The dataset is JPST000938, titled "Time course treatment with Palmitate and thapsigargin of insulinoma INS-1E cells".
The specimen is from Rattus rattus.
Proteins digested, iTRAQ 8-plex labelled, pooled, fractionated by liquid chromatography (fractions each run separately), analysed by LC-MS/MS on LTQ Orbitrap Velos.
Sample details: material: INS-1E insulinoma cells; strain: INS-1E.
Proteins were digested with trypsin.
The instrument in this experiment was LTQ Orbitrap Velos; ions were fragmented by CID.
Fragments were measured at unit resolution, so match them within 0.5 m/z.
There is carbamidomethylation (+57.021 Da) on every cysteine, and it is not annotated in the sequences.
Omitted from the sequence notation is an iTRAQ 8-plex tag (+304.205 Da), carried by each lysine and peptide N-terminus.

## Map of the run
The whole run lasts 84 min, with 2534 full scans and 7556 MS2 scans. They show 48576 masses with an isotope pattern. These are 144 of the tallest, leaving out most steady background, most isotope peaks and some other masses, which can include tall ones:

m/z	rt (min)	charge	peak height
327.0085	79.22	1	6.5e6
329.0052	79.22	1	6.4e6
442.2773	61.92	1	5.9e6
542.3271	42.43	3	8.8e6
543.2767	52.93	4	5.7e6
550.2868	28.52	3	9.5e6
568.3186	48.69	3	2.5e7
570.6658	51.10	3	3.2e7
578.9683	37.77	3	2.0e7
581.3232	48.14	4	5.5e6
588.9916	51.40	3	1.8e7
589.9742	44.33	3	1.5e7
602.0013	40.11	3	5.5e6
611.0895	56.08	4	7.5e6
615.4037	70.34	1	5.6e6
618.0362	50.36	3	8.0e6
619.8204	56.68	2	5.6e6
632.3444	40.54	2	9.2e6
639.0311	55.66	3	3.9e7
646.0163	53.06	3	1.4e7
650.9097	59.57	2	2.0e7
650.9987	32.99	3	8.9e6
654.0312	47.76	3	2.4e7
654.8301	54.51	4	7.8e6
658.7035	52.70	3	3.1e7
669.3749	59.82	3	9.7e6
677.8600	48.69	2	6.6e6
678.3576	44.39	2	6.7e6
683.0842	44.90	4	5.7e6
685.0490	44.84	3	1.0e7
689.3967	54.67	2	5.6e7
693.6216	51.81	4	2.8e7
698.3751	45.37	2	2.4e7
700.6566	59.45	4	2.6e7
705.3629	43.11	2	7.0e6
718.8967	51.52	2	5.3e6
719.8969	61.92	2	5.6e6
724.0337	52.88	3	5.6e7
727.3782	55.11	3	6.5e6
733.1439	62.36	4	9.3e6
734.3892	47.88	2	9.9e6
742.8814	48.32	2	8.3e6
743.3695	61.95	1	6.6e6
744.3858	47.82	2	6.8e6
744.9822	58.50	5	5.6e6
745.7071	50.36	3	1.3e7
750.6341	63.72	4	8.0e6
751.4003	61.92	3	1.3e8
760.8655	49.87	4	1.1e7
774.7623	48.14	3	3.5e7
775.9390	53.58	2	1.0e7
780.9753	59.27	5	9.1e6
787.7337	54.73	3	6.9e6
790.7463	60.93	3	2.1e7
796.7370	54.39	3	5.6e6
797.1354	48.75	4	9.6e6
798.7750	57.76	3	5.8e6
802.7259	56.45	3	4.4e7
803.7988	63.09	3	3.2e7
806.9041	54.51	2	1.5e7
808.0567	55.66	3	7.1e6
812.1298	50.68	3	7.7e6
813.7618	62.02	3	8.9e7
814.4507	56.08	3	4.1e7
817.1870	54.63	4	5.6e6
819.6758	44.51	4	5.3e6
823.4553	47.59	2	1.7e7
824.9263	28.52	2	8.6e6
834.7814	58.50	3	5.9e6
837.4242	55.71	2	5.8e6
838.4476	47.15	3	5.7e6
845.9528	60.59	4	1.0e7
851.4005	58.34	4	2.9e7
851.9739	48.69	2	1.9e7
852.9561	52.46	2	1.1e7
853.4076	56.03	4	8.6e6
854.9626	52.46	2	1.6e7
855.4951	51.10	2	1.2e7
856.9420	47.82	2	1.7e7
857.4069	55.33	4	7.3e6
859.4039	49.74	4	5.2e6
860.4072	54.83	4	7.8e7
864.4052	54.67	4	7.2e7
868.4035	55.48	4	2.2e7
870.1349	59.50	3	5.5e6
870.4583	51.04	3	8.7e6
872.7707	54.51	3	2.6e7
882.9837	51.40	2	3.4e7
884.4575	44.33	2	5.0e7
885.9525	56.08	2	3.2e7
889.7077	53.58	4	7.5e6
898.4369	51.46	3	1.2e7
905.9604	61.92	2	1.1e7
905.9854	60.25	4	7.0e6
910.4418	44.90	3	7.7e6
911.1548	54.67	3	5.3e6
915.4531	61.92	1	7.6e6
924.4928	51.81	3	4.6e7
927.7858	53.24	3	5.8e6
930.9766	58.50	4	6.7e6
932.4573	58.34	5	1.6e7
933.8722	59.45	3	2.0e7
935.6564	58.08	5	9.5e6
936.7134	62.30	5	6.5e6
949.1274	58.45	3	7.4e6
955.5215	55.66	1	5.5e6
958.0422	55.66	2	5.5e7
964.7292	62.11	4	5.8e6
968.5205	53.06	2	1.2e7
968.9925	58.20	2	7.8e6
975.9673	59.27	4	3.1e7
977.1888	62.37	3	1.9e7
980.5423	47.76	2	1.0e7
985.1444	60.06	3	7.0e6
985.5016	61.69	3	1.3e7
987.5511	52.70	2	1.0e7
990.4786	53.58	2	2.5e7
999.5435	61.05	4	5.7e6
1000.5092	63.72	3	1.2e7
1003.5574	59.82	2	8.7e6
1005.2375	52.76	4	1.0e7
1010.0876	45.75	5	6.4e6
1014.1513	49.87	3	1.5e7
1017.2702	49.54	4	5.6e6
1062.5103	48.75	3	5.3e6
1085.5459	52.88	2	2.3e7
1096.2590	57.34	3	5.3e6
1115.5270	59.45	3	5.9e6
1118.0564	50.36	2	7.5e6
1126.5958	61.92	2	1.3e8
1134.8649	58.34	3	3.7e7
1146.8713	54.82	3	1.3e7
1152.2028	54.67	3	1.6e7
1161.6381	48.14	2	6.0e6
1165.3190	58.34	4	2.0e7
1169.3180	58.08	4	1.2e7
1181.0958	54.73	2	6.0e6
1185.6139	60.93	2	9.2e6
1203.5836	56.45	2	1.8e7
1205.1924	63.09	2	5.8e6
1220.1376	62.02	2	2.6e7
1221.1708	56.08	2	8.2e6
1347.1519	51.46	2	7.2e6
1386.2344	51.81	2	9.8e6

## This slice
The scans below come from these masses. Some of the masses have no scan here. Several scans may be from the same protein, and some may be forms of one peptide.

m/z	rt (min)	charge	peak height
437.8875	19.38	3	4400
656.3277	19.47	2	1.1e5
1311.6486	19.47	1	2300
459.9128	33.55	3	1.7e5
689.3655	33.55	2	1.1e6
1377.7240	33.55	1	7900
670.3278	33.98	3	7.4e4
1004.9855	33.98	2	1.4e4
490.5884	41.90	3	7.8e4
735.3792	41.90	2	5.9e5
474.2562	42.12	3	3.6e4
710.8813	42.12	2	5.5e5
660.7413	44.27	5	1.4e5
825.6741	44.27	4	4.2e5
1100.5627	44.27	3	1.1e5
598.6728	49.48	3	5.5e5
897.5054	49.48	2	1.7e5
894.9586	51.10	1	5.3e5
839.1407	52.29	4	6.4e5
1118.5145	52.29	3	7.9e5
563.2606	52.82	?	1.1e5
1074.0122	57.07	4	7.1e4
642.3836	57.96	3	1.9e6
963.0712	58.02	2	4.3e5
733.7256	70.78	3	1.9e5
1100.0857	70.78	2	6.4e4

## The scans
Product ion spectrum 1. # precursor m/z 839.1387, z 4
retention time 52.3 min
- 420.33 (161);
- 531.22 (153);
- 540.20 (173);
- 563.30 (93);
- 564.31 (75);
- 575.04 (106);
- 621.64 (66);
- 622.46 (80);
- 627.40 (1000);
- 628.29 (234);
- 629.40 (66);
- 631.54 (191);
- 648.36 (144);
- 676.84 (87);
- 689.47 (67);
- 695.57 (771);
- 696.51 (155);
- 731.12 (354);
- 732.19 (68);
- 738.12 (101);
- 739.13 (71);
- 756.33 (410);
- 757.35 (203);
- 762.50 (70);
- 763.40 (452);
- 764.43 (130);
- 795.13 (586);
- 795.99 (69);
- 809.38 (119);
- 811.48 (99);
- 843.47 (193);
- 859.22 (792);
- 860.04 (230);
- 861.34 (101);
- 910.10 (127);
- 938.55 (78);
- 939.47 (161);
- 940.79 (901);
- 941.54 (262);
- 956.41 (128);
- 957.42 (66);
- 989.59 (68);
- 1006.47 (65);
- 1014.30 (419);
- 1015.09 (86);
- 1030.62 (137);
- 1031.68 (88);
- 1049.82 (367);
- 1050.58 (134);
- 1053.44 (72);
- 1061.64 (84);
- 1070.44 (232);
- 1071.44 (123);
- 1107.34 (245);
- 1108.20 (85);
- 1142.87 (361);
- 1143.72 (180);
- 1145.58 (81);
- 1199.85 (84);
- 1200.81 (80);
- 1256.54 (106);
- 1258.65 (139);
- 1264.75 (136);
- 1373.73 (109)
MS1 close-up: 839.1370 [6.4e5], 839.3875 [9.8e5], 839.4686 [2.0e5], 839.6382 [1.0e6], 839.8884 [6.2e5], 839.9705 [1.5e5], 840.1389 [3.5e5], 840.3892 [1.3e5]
Top candidate: RQDLEDSLQAQQYFADANEAESW(diox)M(ox)R
Certainty: 0.85
Next best: none
Protein: Spectrin alpha chain, non-erythrocytic 1 (Sptan1, P16086, Rattus norvegicus)
Annotation:
- y4, 627.40
- b13++, 940.79
- b12++, 859.22
- b9++, 695.57
- b11++, 795.13
- b14++, 1014.30
- y5, 756.33
- b15++, 1049.82
- b17++, 1142.87
- b10++, 731.12
- b16++, 1107.34
- y4 isotope, 628.29
- y8, 1070.44
- y5 isotope, 757.35
- b8++, 631.54
- y3, 540.20
- b6++, 531.22
- y7, 956.41
- y8 isotope, 1071.44
- y6-H2O, 809.38
- b7++, 575.04
- y10, 1256.54
- y12++, 738.12
- b18++, 1199.85
- b6, 1061.64
- y8-NH3, 1053.44
- y7 isotope, 957.42

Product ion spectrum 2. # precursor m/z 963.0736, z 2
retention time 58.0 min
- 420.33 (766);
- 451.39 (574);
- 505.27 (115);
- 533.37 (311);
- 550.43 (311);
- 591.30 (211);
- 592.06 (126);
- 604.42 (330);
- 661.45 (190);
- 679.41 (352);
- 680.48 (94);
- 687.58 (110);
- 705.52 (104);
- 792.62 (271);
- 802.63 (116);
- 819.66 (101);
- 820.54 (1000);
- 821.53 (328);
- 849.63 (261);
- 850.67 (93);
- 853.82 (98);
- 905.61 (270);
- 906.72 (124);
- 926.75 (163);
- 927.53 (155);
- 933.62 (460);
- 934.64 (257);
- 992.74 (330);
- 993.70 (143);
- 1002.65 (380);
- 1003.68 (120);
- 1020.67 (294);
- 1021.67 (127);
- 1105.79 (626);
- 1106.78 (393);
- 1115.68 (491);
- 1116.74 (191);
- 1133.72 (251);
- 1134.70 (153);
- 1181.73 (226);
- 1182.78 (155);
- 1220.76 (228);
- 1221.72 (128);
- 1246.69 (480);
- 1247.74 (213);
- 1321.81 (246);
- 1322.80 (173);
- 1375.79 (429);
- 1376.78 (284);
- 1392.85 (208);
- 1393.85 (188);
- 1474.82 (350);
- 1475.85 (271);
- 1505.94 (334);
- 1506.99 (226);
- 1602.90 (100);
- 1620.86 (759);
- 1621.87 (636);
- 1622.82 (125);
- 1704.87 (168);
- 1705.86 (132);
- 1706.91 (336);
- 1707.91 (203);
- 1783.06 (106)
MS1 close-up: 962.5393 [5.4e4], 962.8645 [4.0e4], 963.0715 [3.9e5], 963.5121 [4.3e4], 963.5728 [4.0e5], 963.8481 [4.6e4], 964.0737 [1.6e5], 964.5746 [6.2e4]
Top candidate: DLATDLSLIEVK
Certainty: 0.99
Next best: none
Protein: Microtubule-associated protein 2 (Map2, P15146, Rattus norvegicus)
Annotation:
- b5, 820.54
- b1, 420.33
- y7, 1105.79
- y1, 451.39
- b8-H2O, 1115.68
- b9, 1246.69
- b6, 933.62
- b10, 1375.79
- y7 isotope, 1106.78
- b7-H2O, 1002.65
- y3, 679.41
- b11, 1474.82
- y11, 1505.94
- b3, 604.42
- y6, 992.74
- b5 isotope, 821.53
- b2, 533.37
- y2, 550.43
- b7, 1020.67
- b10 isotope, 1376.78
- y4, 792.62
- b11 isotope, 1475.85
- y5, 905.61
- b6 isotope, 934.64
- b8, 1133.72
- y9, 1321.81
- y8, 1220.76
- y11 isotope, 1506.99
- b9 isotope, 1247.74
- y10, 1392.85
- b8-H2O isotope, 1116.74
- y3-H2O or y9++, 661.45
- y10 isotope, 1393.85
- y9 isotope, 1322.80
- b8 isotope, 1134.70
- y6 isotope, 993.70
- y8 isotope, 1221.72
- b7 isotope, 1021.67
- y5 isotope, 906.72
- b7-H2O isotope, 1003.68
- b5-H2O, 802.63
- a2, 505.27
- b4-H2O, 687.58
- b4, 705.52
- y3 isotope, 680.48

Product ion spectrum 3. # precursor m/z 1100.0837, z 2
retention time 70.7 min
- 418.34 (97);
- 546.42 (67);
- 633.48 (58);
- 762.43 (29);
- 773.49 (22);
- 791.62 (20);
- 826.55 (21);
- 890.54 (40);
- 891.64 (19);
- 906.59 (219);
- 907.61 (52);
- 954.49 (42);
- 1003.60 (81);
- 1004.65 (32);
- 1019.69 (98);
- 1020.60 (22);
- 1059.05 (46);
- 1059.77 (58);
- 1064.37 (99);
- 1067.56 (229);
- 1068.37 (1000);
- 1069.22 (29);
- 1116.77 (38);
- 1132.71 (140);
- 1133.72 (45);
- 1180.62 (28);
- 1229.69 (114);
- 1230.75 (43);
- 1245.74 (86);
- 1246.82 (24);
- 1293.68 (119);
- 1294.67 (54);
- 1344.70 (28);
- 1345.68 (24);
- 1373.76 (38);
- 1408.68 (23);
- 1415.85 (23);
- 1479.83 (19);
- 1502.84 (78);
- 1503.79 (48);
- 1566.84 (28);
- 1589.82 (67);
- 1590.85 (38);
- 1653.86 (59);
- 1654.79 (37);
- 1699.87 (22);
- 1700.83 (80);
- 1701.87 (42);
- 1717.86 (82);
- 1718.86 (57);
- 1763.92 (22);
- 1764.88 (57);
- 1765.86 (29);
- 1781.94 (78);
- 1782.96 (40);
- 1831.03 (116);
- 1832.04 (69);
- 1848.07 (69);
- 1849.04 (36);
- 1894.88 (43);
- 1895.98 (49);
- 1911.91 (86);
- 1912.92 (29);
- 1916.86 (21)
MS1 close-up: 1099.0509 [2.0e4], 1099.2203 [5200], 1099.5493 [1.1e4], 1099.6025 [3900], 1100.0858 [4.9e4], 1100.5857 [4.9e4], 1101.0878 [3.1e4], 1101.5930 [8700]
Top candidate: IQSSADLIIQEFM(ox)DLR
Certainty: 0.99
Next best: none
Protein: Dystonin (Dst, A0A8I5ZQD4, Rattus norvegicus)
Annotation:
- y8, 1067.56
- b6, 906.59
- b8, 1132.71
- y10, 1293.68
- b7, 1019.69
- b1, 418.34
- b9, 1245.74
- b14, 1911.91
- y15, 1781.94
- b11, 1502.84
- b2, 546.42
- y14, 1653.86
- b3, 633.48
- y15-NH3, 1764.88
- y10 isotope, 1294.67
- b6 isotope, 907.61
- b11 isotope, 1503.79
- b8 isotope, 1133.72
- y7, 954.49
- y15 isotope, 1782.96
- b10, 1373.76
- y14 isotope, 1654.79
- y15-NH3 isotope, 1765.86
- b14 isotope, 1912.92
- y9, 1180.62
- y13, 1566.84
- b9 isotope, 1246.82
- y11, 1408.68
- b7 isotope, 1020.60
- b5-H2O, 773.49
- y15-H2O, 1763.92
- y6, 826.55
- b5, 791.62
- y12, 1479.83

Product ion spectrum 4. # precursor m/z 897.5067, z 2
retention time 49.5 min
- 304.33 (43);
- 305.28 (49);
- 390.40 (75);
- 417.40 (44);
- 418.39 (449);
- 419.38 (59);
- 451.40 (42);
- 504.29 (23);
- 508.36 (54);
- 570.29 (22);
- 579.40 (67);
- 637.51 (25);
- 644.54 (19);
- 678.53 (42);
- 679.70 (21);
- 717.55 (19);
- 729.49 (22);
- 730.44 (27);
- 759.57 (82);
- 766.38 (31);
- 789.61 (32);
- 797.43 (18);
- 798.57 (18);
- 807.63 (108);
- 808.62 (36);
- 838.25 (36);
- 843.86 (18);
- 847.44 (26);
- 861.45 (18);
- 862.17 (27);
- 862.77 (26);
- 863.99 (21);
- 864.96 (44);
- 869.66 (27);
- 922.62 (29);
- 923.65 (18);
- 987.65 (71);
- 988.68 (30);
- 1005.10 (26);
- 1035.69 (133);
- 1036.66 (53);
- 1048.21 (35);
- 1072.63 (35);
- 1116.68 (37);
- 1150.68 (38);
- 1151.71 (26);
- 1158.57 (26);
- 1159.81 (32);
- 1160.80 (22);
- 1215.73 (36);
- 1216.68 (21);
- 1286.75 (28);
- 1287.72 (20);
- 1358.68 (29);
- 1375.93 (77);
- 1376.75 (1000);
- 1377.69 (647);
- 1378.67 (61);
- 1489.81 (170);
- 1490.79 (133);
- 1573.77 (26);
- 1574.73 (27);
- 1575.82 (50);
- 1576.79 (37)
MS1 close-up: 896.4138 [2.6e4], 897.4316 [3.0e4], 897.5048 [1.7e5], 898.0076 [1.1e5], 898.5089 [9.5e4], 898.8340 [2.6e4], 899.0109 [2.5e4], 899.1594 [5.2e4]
Top candidate: IPEDLDEVAGK
Certainty: 0.99
Next best: none
Protein: MORC family CW-type zinc finger 3 (Morc3, A0A096MIX0, Rattus norvegicus)
Annotation:
- y10, 1376.75
- y10 isotope, 1377.69
- b1, 418.39
- y7, 1035.69
- y5, 807.63
- b4, 759.57
- a1, 390.40
- b6, 987.65
- y3, 579.40
- b1 isotope, 419.38
- y2, 508.36
- y7 isotope, 1036.66
- y4, 678.53
- y1, 451.40
- y8, 1150.68
- b7, 1116.68
- y5 isotope, 808.62
- b8, 1215.73
- y5-H2O, 789.61
- b6 isotope, 988.68
- y6, 922.62
- b9, 1286.75
- y8 isotope, 1151.71
- b8 isotope, 1216.68
- y4 isotope, 679.70
- b9 isotope, 1287.72
- b3, 644.54
- y6 isotope, 923.65

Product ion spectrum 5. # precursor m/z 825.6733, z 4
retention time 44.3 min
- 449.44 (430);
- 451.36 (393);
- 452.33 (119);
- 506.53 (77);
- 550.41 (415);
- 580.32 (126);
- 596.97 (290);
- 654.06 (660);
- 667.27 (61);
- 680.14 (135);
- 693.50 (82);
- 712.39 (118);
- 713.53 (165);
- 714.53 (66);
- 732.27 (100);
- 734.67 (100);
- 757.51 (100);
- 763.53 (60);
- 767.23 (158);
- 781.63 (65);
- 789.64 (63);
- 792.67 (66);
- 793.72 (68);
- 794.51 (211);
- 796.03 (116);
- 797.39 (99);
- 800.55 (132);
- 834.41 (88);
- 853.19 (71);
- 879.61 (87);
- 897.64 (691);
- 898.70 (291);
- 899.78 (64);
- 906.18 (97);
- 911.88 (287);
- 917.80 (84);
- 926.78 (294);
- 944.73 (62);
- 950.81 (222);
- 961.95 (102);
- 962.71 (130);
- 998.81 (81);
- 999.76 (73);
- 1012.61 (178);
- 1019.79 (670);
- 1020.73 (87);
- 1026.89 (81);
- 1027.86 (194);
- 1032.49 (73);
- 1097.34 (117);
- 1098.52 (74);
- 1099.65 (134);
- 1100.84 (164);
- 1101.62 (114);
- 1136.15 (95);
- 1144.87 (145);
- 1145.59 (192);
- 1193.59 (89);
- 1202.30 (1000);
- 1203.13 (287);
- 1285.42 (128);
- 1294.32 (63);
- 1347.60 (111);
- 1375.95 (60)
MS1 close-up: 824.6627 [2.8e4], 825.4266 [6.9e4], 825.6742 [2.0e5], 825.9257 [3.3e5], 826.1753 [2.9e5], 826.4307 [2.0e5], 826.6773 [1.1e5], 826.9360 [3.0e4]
Top candidate: DKLNINPEDGM(ox)ADYSDPSYVK
Certainty: 0.99
Next best: none
Protein: Cell division cycle 5-like protein (Cdc5l, O08837, Rattus norvegicus)
Annotation:
- b16++, 1202.30
- y5, 897.64
- b13++, 1019.79
- b6++, 654.06
- y5++, 449.44
- y2, 550.41
- y1, 451.36
- b11++, 926.78
- y5 isotope, 898.70
- b5++, 596.97
- y6, 1012.61
- y3, 713.53
- b8++, 767.23
- b15++, 1144.87
- y7, 1099.65
- y4, 800.55
- b18-H2O++, 1285.42
- y1 isotope, 452.33
- b12++, 961.95
- y5-H2O, 879.61
- b10++, 853.19
- y3 isotope, 714.53
- b18++, 1294.32
- y11-H2O++, 789.64

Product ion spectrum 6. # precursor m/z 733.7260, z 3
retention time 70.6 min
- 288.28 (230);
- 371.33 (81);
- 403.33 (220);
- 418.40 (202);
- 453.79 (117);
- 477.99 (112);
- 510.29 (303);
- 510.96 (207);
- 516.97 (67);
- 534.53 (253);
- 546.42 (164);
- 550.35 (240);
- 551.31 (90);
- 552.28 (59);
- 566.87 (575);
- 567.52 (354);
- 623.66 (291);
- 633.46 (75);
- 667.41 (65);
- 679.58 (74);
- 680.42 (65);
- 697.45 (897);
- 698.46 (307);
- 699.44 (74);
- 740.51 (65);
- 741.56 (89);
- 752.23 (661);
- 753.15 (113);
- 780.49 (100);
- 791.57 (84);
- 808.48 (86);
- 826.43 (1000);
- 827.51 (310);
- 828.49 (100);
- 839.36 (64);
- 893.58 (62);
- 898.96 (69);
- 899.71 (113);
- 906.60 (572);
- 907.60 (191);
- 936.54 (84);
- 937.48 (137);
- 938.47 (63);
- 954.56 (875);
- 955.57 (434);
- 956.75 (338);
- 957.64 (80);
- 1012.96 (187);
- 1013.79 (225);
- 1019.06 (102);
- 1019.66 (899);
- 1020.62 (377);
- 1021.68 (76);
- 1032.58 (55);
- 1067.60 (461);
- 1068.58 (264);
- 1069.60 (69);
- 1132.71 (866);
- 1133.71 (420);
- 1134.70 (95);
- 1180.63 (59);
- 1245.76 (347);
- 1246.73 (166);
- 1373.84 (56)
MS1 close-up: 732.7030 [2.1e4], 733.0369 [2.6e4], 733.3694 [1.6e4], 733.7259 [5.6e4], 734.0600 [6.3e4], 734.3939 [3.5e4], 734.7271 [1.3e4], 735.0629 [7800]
The same neutral mass as scan 3, at another charge and at about the same time. Recurring here: that scan's b7, b8, b9, b10, y6, y7, y8 and y9.
Top candidate: IQSSADLIIQEFM(ox)DLR
Certainty: 0.99
Next best: none
Protein: Dystonin (Dst, A0A8I5ZQD4, Rattus norvegicus)
Annotation:
- y6, 826.43
- b7, 1019.66
- y5, 697.45
- y7, 954.56
- b8, 1132.71
- b11++, 752.23
- b8++, 566.87
- b6, 906.60
- y8, 1067.60
- y7 isotope, 955.57
- b8 isotope, 1133.71
- b7 isotope, 1020.62
- b9, 1245.76
- y5 isotope, 698.46
- b9++, 623.66
- y8 isotope, 1068.58
- y8++, 534.53
- y4, 550.35
- y2, 288.28
- y3, 403.33
- b1, 418.40
- b6 isotope, 907.60
- b15++, 1012.96
- b9 isotope, 1246.73
- b2, 546.42
- y7-NH3, 937.48
- b6++, 453.79
- y7++, 477.99
- y4 isotope, 551.31
- y6-H2O, 808.48
- b5, 791.57
- y7-H2O, 936.54
- b3, 633.46
- b13++, 898.96
- y12++, 740.51
- y7-NH3 isotope, 938.47
- y9, 1180.63
- b10, 1373.84

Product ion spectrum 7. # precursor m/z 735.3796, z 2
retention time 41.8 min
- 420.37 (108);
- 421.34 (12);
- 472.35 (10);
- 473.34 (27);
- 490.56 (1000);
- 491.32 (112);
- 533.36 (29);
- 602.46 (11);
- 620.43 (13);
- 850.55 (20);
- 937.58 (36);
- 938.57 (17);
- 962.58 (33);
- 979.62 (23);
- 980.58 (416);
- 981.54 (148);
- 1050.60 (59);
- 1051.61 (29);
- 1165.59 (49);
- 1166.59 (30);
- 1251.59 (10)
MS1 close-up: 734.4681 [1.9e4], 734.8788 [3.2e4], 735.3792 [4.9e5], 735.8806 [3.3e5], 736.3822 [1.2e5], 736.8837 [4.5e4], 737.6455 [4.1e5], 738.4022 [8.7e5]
Top candidate: DISGTSDPFAR
Certainty: 0.90
Next best: none
Protein: RAS protein activator like 1 (Rasal1, D3ZHY9, Rattus norvegicus)
Annotation:
- y4, 490.56
- b7, 980.58
- b7 isotope, 981.54
- b1, 420.37
- y10, 1050.60
- y9, 937.58
- b7-H2O, 962.58
- b2, 533.36
- y10 isotope, 1051.61
- y4-NH3, 473.34
- y8, 850.55
- y9 isotope, 938.57
- b3, 620.43
- b1 isotope, 421.34
- b3-H2O, 602.46
- y4-H2O, 472.35

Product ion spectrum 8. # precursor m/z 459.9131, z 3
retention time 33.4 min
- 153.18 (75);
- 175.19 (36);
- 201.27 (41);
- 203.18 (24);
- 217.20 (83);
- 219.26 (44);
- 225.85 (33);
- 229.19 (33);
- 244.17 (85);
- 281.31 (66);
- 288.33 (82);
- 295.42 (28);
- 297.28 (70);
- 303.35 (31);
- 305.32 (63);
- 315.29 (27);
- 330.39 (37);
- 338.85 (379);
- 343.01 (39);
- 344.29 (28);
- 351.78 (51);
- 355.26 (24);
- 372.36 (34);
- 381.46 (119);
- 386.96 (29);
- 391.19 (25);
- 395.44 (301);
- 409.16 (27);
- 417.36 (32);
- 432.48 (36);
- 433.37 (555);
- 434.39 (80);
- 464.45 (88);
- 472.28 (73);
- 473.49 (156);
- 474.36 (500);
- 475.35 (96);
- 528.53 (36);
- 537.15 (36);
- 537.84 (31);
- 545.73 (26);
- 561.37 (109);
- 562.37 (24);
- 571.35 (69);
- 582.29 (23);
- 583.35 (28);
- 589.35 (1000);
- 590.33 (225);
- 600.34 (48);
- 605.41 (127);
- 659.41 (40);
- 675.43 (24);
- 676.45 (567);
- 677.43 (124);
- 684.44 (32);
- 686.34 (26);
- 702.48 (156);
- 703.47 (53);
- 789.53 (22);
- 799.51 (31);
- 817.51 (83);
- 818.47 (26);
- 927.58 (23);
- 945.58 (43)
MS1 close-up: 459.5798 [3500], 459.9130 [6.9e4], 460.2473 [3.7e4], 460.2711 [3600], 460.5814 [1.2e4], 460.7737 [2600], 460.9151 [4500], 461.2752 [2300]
Top candidate: QQDLDGELR
Certainty: 0.99
Next best: none
Protein: Cell division cycle 5-like protein (Cdc5l, O08837, Rattus norvegicus)
Annotation:
- y5, 589.35
- b3, 676.45
- b1, 433.37
- y4, 474.36
- b3++, 338.85
- b4++, 395.44
- y5 isotope, 590.33
- y8++, 473.49
- y6, 702.48
- b3 isotope, 677.43
- b2, 561.37
- y4 isotope, 475.35
- y8-H2O++, 464.45
- y7, 817.51
- b1++, 217.20
- y2, 288.33
- b1 isotope, 434.39
- y5-H2O, 571.35
- y6 isotope, 703.47
- y6++, 351.78
- y8, 945.58
- b3-NH3, 659.41
- y1, 175.19
- y3, 417.36
- y6-H2O, 684.44
- y7-H2O, 799.51
- y5++, 295.42
- y7 isotope, 818.47
- b2 isotope, 562.37
- y8-H2O, 927.58
- b4, 789.53

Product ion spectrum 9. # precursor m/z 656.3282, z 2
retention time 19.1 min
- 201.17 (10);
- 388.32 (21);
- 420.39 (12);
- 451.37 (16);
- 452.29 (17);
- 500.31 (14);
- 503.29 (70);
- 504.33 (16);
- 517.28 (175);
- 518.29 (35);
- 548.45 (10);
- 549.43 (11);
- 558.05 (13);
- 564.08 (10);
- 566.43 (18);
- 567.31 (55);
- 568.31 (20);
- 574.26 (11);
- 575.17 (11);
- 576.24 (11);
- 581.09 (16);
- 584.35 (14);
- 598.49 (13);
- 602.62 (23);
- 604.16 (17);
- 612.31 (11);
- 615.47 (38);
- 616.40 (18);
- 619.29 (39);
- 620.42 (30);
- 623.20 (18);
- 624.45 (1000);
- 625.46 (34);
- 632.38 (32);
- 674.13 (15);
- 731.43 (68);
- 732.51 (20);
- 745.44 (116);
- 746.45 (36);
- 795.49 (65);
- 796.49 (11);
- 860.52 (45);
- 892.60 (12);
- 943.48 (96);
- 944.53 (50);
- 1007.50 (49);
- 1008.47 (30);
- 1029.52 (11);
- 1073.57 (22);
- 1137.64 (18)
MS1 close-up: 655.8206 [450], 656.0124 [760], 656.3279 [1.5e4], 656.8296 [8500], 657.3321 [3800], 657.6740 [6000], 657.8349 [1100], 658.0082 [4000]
Top candidate: M(ox)DIDNVER
Certainty: 0.99
Next best: none
Protein: P-type phospholipid transporter (Abca1, A0A8I5ZLK5, Rattus norvegicus)
Annotation:
- y4, 517.28
- y6, 745.44
- b4, 795.49
- b2, 567.31
- y7, 860.52
- y5-NH3, 615.47
- y6 isotope, 746.45
- y4 isotope, 518.29
- y5, 632.38
- b2 isotope, 568.31
- y5-NH3 isotope, 616.40
- b4 isotope, 796.49

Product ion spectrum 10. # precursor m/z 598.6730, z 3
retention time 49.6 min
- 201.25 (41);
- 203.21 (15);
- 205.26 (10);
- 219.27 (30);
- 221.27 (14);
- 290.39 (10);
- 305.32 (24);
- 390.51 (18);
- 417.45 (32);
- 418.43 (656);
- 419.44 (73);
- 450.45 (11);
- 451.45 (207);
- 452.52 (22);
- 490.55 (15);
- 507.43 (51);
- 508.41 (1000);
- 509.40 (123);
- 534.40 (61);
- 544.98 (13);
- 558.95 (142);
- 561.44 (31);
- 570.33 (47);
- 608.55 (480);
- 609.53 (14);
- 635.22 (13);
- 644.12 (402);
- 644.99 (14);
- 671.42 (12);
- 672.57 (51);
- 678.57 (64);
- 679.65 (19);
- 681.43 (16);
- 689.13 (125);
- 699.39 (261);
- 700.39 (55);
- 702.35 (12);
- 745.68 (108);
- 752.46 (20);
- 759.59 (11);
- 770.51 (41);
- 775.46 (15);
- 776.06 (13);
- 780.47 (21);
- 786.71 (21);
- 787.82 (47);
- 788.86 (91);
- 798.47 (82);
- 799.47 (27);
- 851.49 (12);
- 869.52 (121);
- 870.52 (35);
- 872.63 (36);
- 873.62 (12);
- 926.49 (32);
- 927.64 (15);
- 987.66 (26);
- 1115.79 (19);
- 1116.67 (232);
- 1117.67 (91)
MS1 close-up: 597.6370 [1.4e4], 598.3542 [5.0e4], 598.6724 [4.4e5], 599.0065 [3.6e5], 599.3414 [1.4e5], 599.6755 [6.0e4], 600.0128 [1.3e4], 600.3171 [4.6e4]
The same neutral mass as scan 4, in a different charge state and at about the same time. Shared peaks include scan 4's b1, b6, b7, y1, y2 and y4.
Top candidate: IPEDLDEVAGK
Certainty: 0.99
Next best: none
Protein: MORC family CW-type zinc finger 3 (Morc3, A0A096MIX0, Rattus norvegicus)
Annotation:
- y2, 508.41
- b1, 418.43
- b8++, 608.55
- b9++, 644.12
- b7, 1116.67
- y1, 451.45
- b7++, 558.95
- y10++, 689.13
- y2 isotope, 509.40
- b7 isotope, 1117.67
- b1 isotope, 419.44
- y4, 678.57
- b10++, 672.57
- b5, 872.63
- y3-H2O, 561.44
- b6, 987.66
- y1 isotope, 452.52
- y4 isotope, 679.65
- b5 isotope, 873.62

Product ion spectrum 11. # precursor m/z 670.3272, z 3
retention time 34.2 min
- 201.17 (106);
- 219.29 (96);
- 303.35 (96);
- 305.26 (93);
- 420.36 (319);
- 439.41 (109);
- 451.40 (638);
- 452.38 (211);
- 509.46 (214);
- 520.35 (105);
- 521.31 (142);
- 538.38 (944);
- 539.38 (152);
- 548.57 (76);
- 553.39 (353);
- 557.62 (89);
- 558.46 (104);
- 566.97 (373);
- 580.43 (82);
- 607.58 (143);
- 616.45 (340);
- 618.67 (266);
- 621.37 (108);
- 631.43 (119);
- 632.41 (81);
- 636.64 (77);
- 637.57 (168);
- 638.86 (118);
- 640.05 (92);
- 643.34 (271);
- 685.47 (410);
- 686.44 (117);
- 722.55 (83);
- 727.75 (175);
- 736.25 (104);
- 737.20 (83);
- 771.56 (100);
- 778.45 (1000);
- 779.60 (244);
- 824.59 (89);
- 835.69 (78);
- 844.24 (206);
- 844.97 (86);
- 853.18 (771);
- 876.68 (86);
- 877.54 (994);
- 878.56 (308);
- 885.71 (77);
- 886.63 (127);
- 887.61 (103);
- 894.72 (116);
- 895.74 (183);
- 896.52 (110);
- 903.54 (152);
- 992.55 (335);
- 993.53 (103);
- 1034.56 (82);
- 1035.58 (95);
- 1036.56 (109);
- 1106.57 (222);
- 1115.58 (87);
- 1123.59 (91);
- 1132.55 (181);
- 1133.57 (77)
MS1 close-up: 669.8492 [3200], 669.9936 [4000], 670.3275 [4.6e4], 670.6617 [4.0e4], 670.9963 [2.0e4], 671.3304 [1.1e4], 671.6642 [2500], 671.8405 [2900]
Top candidate: DTEQVDNW(diox)M(ox)SK
Certainty: 0.90
Next best: none
Protein: Spectrin alpha chain, non-erythrocytic 1 (Sptan1, P16086, Rattus norvegicus)
Annotation:
- b4, 778.45
- b5, 877.54
- y2, 538.38
- y1, 451.40
- y3, 685.47
- y6++, 566.97
- y7++, 616.45
- b6, 992.55
- b1, 420.36
- b5 isotope, 878.56
- b4 isotope, 779.60
- b7, 1106.57
- y5++, 509.46
- y1 isotope, 452.38
- y6, 1132.55
- y2 isotope, 539.38
- y4, 903.54
- b2, 521.31
- y3 isotope, 686.44
- b5++, 439.41
- b6 isotope, 993.53
- y6-NH3, 1115.58
- y6 isotope, 1133.57
- y4-H2O, 885.71

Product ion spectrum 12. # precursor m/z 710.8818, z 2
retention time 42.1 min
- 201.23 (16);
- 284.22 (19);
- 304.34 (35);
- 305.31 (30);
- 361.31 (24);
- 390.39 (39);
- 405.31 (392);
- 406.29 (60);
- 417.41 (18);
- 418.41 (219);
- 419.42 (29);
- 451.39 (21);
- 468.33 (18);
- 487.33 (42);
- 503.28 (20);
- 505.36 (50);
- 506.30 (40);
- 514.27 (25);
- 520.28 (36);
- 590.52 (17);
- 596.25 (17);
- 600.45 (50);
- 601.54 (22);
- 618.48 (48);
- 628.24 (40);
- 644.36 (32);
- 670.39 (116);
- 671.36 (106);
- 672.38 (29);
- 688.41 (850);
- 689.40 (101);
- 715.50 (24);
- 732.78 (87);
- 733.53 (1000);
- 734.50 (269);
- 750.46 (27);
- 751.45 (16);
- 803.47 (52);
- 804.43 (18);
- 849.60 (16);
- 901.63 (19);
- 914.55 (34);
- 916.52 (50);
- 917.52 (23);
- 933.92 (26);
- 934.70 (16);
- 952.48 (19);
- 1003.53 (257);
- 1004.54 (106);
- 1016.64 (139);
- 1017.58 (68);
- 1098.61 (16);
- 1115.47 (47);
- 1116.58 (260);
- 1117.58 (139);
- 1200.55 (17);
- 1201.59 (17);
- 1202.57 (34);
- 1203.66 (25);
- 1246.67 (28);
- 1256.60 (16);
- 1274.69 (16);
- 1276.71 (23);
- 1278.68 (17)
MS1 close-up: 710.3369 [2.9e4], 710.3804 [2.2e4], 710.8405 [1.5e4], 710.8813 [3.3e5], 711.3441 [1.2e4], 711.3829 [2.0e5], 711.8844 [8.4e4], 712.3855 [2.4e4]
Top candidate: LSLDPADTER
Certainty: 0.99
Next best: none
Protein: Dystonin (Dst, A0A8I5ZQD4, Rattus norvegicus)
Annotation:
- b4, 733.53
- y6, 688.41
- y3, 405.31
- b4 isotope, 734.50
- y9, 1003.53
- b1, 418.41
- b7, 1016.64
- y6-H2O, 670.39
- y9 isotope, 1004.54
- y6 isotope, 689.40
- b7 isotope, 1017.58
- y3 isotope, 406.29
- y7, 803.47
- b3-H2O, 600.45
- y8, 916.52
- b2, 505.36
- b3, 618.48
- b2-H2O, 487.33
- a1, 390.39
- y4, 520.28
- y2, 304.34
- b1 isotope, 419.42
- b9, 1246.67
- b4-H2O, 715.50
- y8 isotope, 917.52
- b3-H2O isotope, 601.54
- y4-NH3, 503.28
- b6, 901.63
- y7 isotope, 804.43
- a3, 590.52

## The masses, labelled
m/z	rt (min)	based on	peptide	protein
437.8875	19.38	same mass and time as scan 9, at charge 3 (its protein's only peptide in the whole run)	M(ox)DIDNVER	Abca1 (rests on one peptide)
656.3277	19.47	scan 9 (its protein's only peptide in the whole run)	M(ox)DIDNVER	Abca1 (rests on one peptide)
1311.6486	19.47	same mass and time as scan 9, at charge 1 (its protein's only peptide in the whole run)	M(ox)DIDNVER	Abca1 (rests on one peptide)
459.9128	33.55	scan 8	QQDLDGELR	Cdc5l
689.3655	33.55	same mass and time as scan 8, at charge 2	QQDLDGELR	Cdc5l
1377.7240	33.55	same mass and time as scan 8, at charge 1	QQDLDGELR	Cdc5l
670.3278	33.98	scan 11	DTEQVDNW(diox)M(ox)SK	Sptan1
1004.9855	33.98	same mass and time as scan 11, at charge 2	DTEQVDNW(diox)M(ox)SK	Sptan1
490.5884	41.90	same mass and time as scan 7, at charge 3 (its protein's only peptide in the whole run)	DISGTSDPFAR	Rasal1 (rests on one peptide)
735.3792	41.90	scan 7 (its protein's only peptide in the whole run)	DISGTSDPFAR	Rasal1 (rests on one peptide)
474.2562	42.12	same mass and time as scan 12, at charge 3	LSLDPADTER	Dst
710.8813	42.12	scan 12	LSLDPADTER	Dst
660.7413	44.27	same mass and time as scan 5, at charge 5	DKLNINPEDGM(ox)ADYSDPSYVK	Cdc5l
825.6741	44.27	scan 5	DKLNINPEDGM(ox)ADYSDPSYVK	Cdc5l
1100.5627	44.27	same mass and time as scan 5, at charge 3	DKLNINPEDGM(ox)ADYSDPSYVK	Cdc5l
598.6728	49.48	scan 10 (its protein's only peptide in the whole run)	IPEDLDEVAGK	Morc3 (rests on one peptide)
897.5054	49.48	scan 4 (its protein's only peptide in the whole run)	IPEDLDEVAGK	Morc3 (rests on one peptide)
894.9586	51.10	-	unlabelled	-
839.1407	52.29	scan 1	RQDLEDSLQAQQYFADANEAESW(diox)M(ox)R	Sptan1
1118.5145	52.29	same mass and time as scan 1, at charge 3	RQDLEDSLQAQQYFADANEAESW(diox)M(ox)R	Sptan1
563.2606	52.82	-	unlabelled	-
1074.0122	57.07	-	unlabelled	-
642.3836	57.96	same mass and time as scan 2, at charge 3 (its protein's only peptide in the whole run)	DLATDLSLIEVK	Map2 (rests on one peptide)
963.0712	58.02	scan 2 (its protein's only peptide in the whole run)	DLATDLSLIEVK	Map2 (rests on one peptide)
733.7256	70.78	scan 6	IQSSADLIIQEFM(ox)DLR	Dst
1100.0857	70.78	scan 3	IQSSADLIIQEFM(ox)DLR	Dst

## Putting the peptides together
- Scans 1 and 11: 2 peptides of Spectrin alpha chain, non-erythrocytic 1 (Sptan1, P16086, Rattus norvegicus). These scans cover residues 475-485 and 883-907 of its 2472 residues.
- Scans 3, 6 and 12: 2 peptides of Dystonin (Dst, A0A8I5ZQD4, Rattus norvegicus). These scans cover residues 1566-1581 and 5076-5085 of its 7701 residues.
- Scans 5 and 8: 2 peptides of Cell division cycle 5-like protein (Cdc5l, O08837, Rattus norvegicus). These scans cover residues 244-252 and 446-466 of its 802 residues.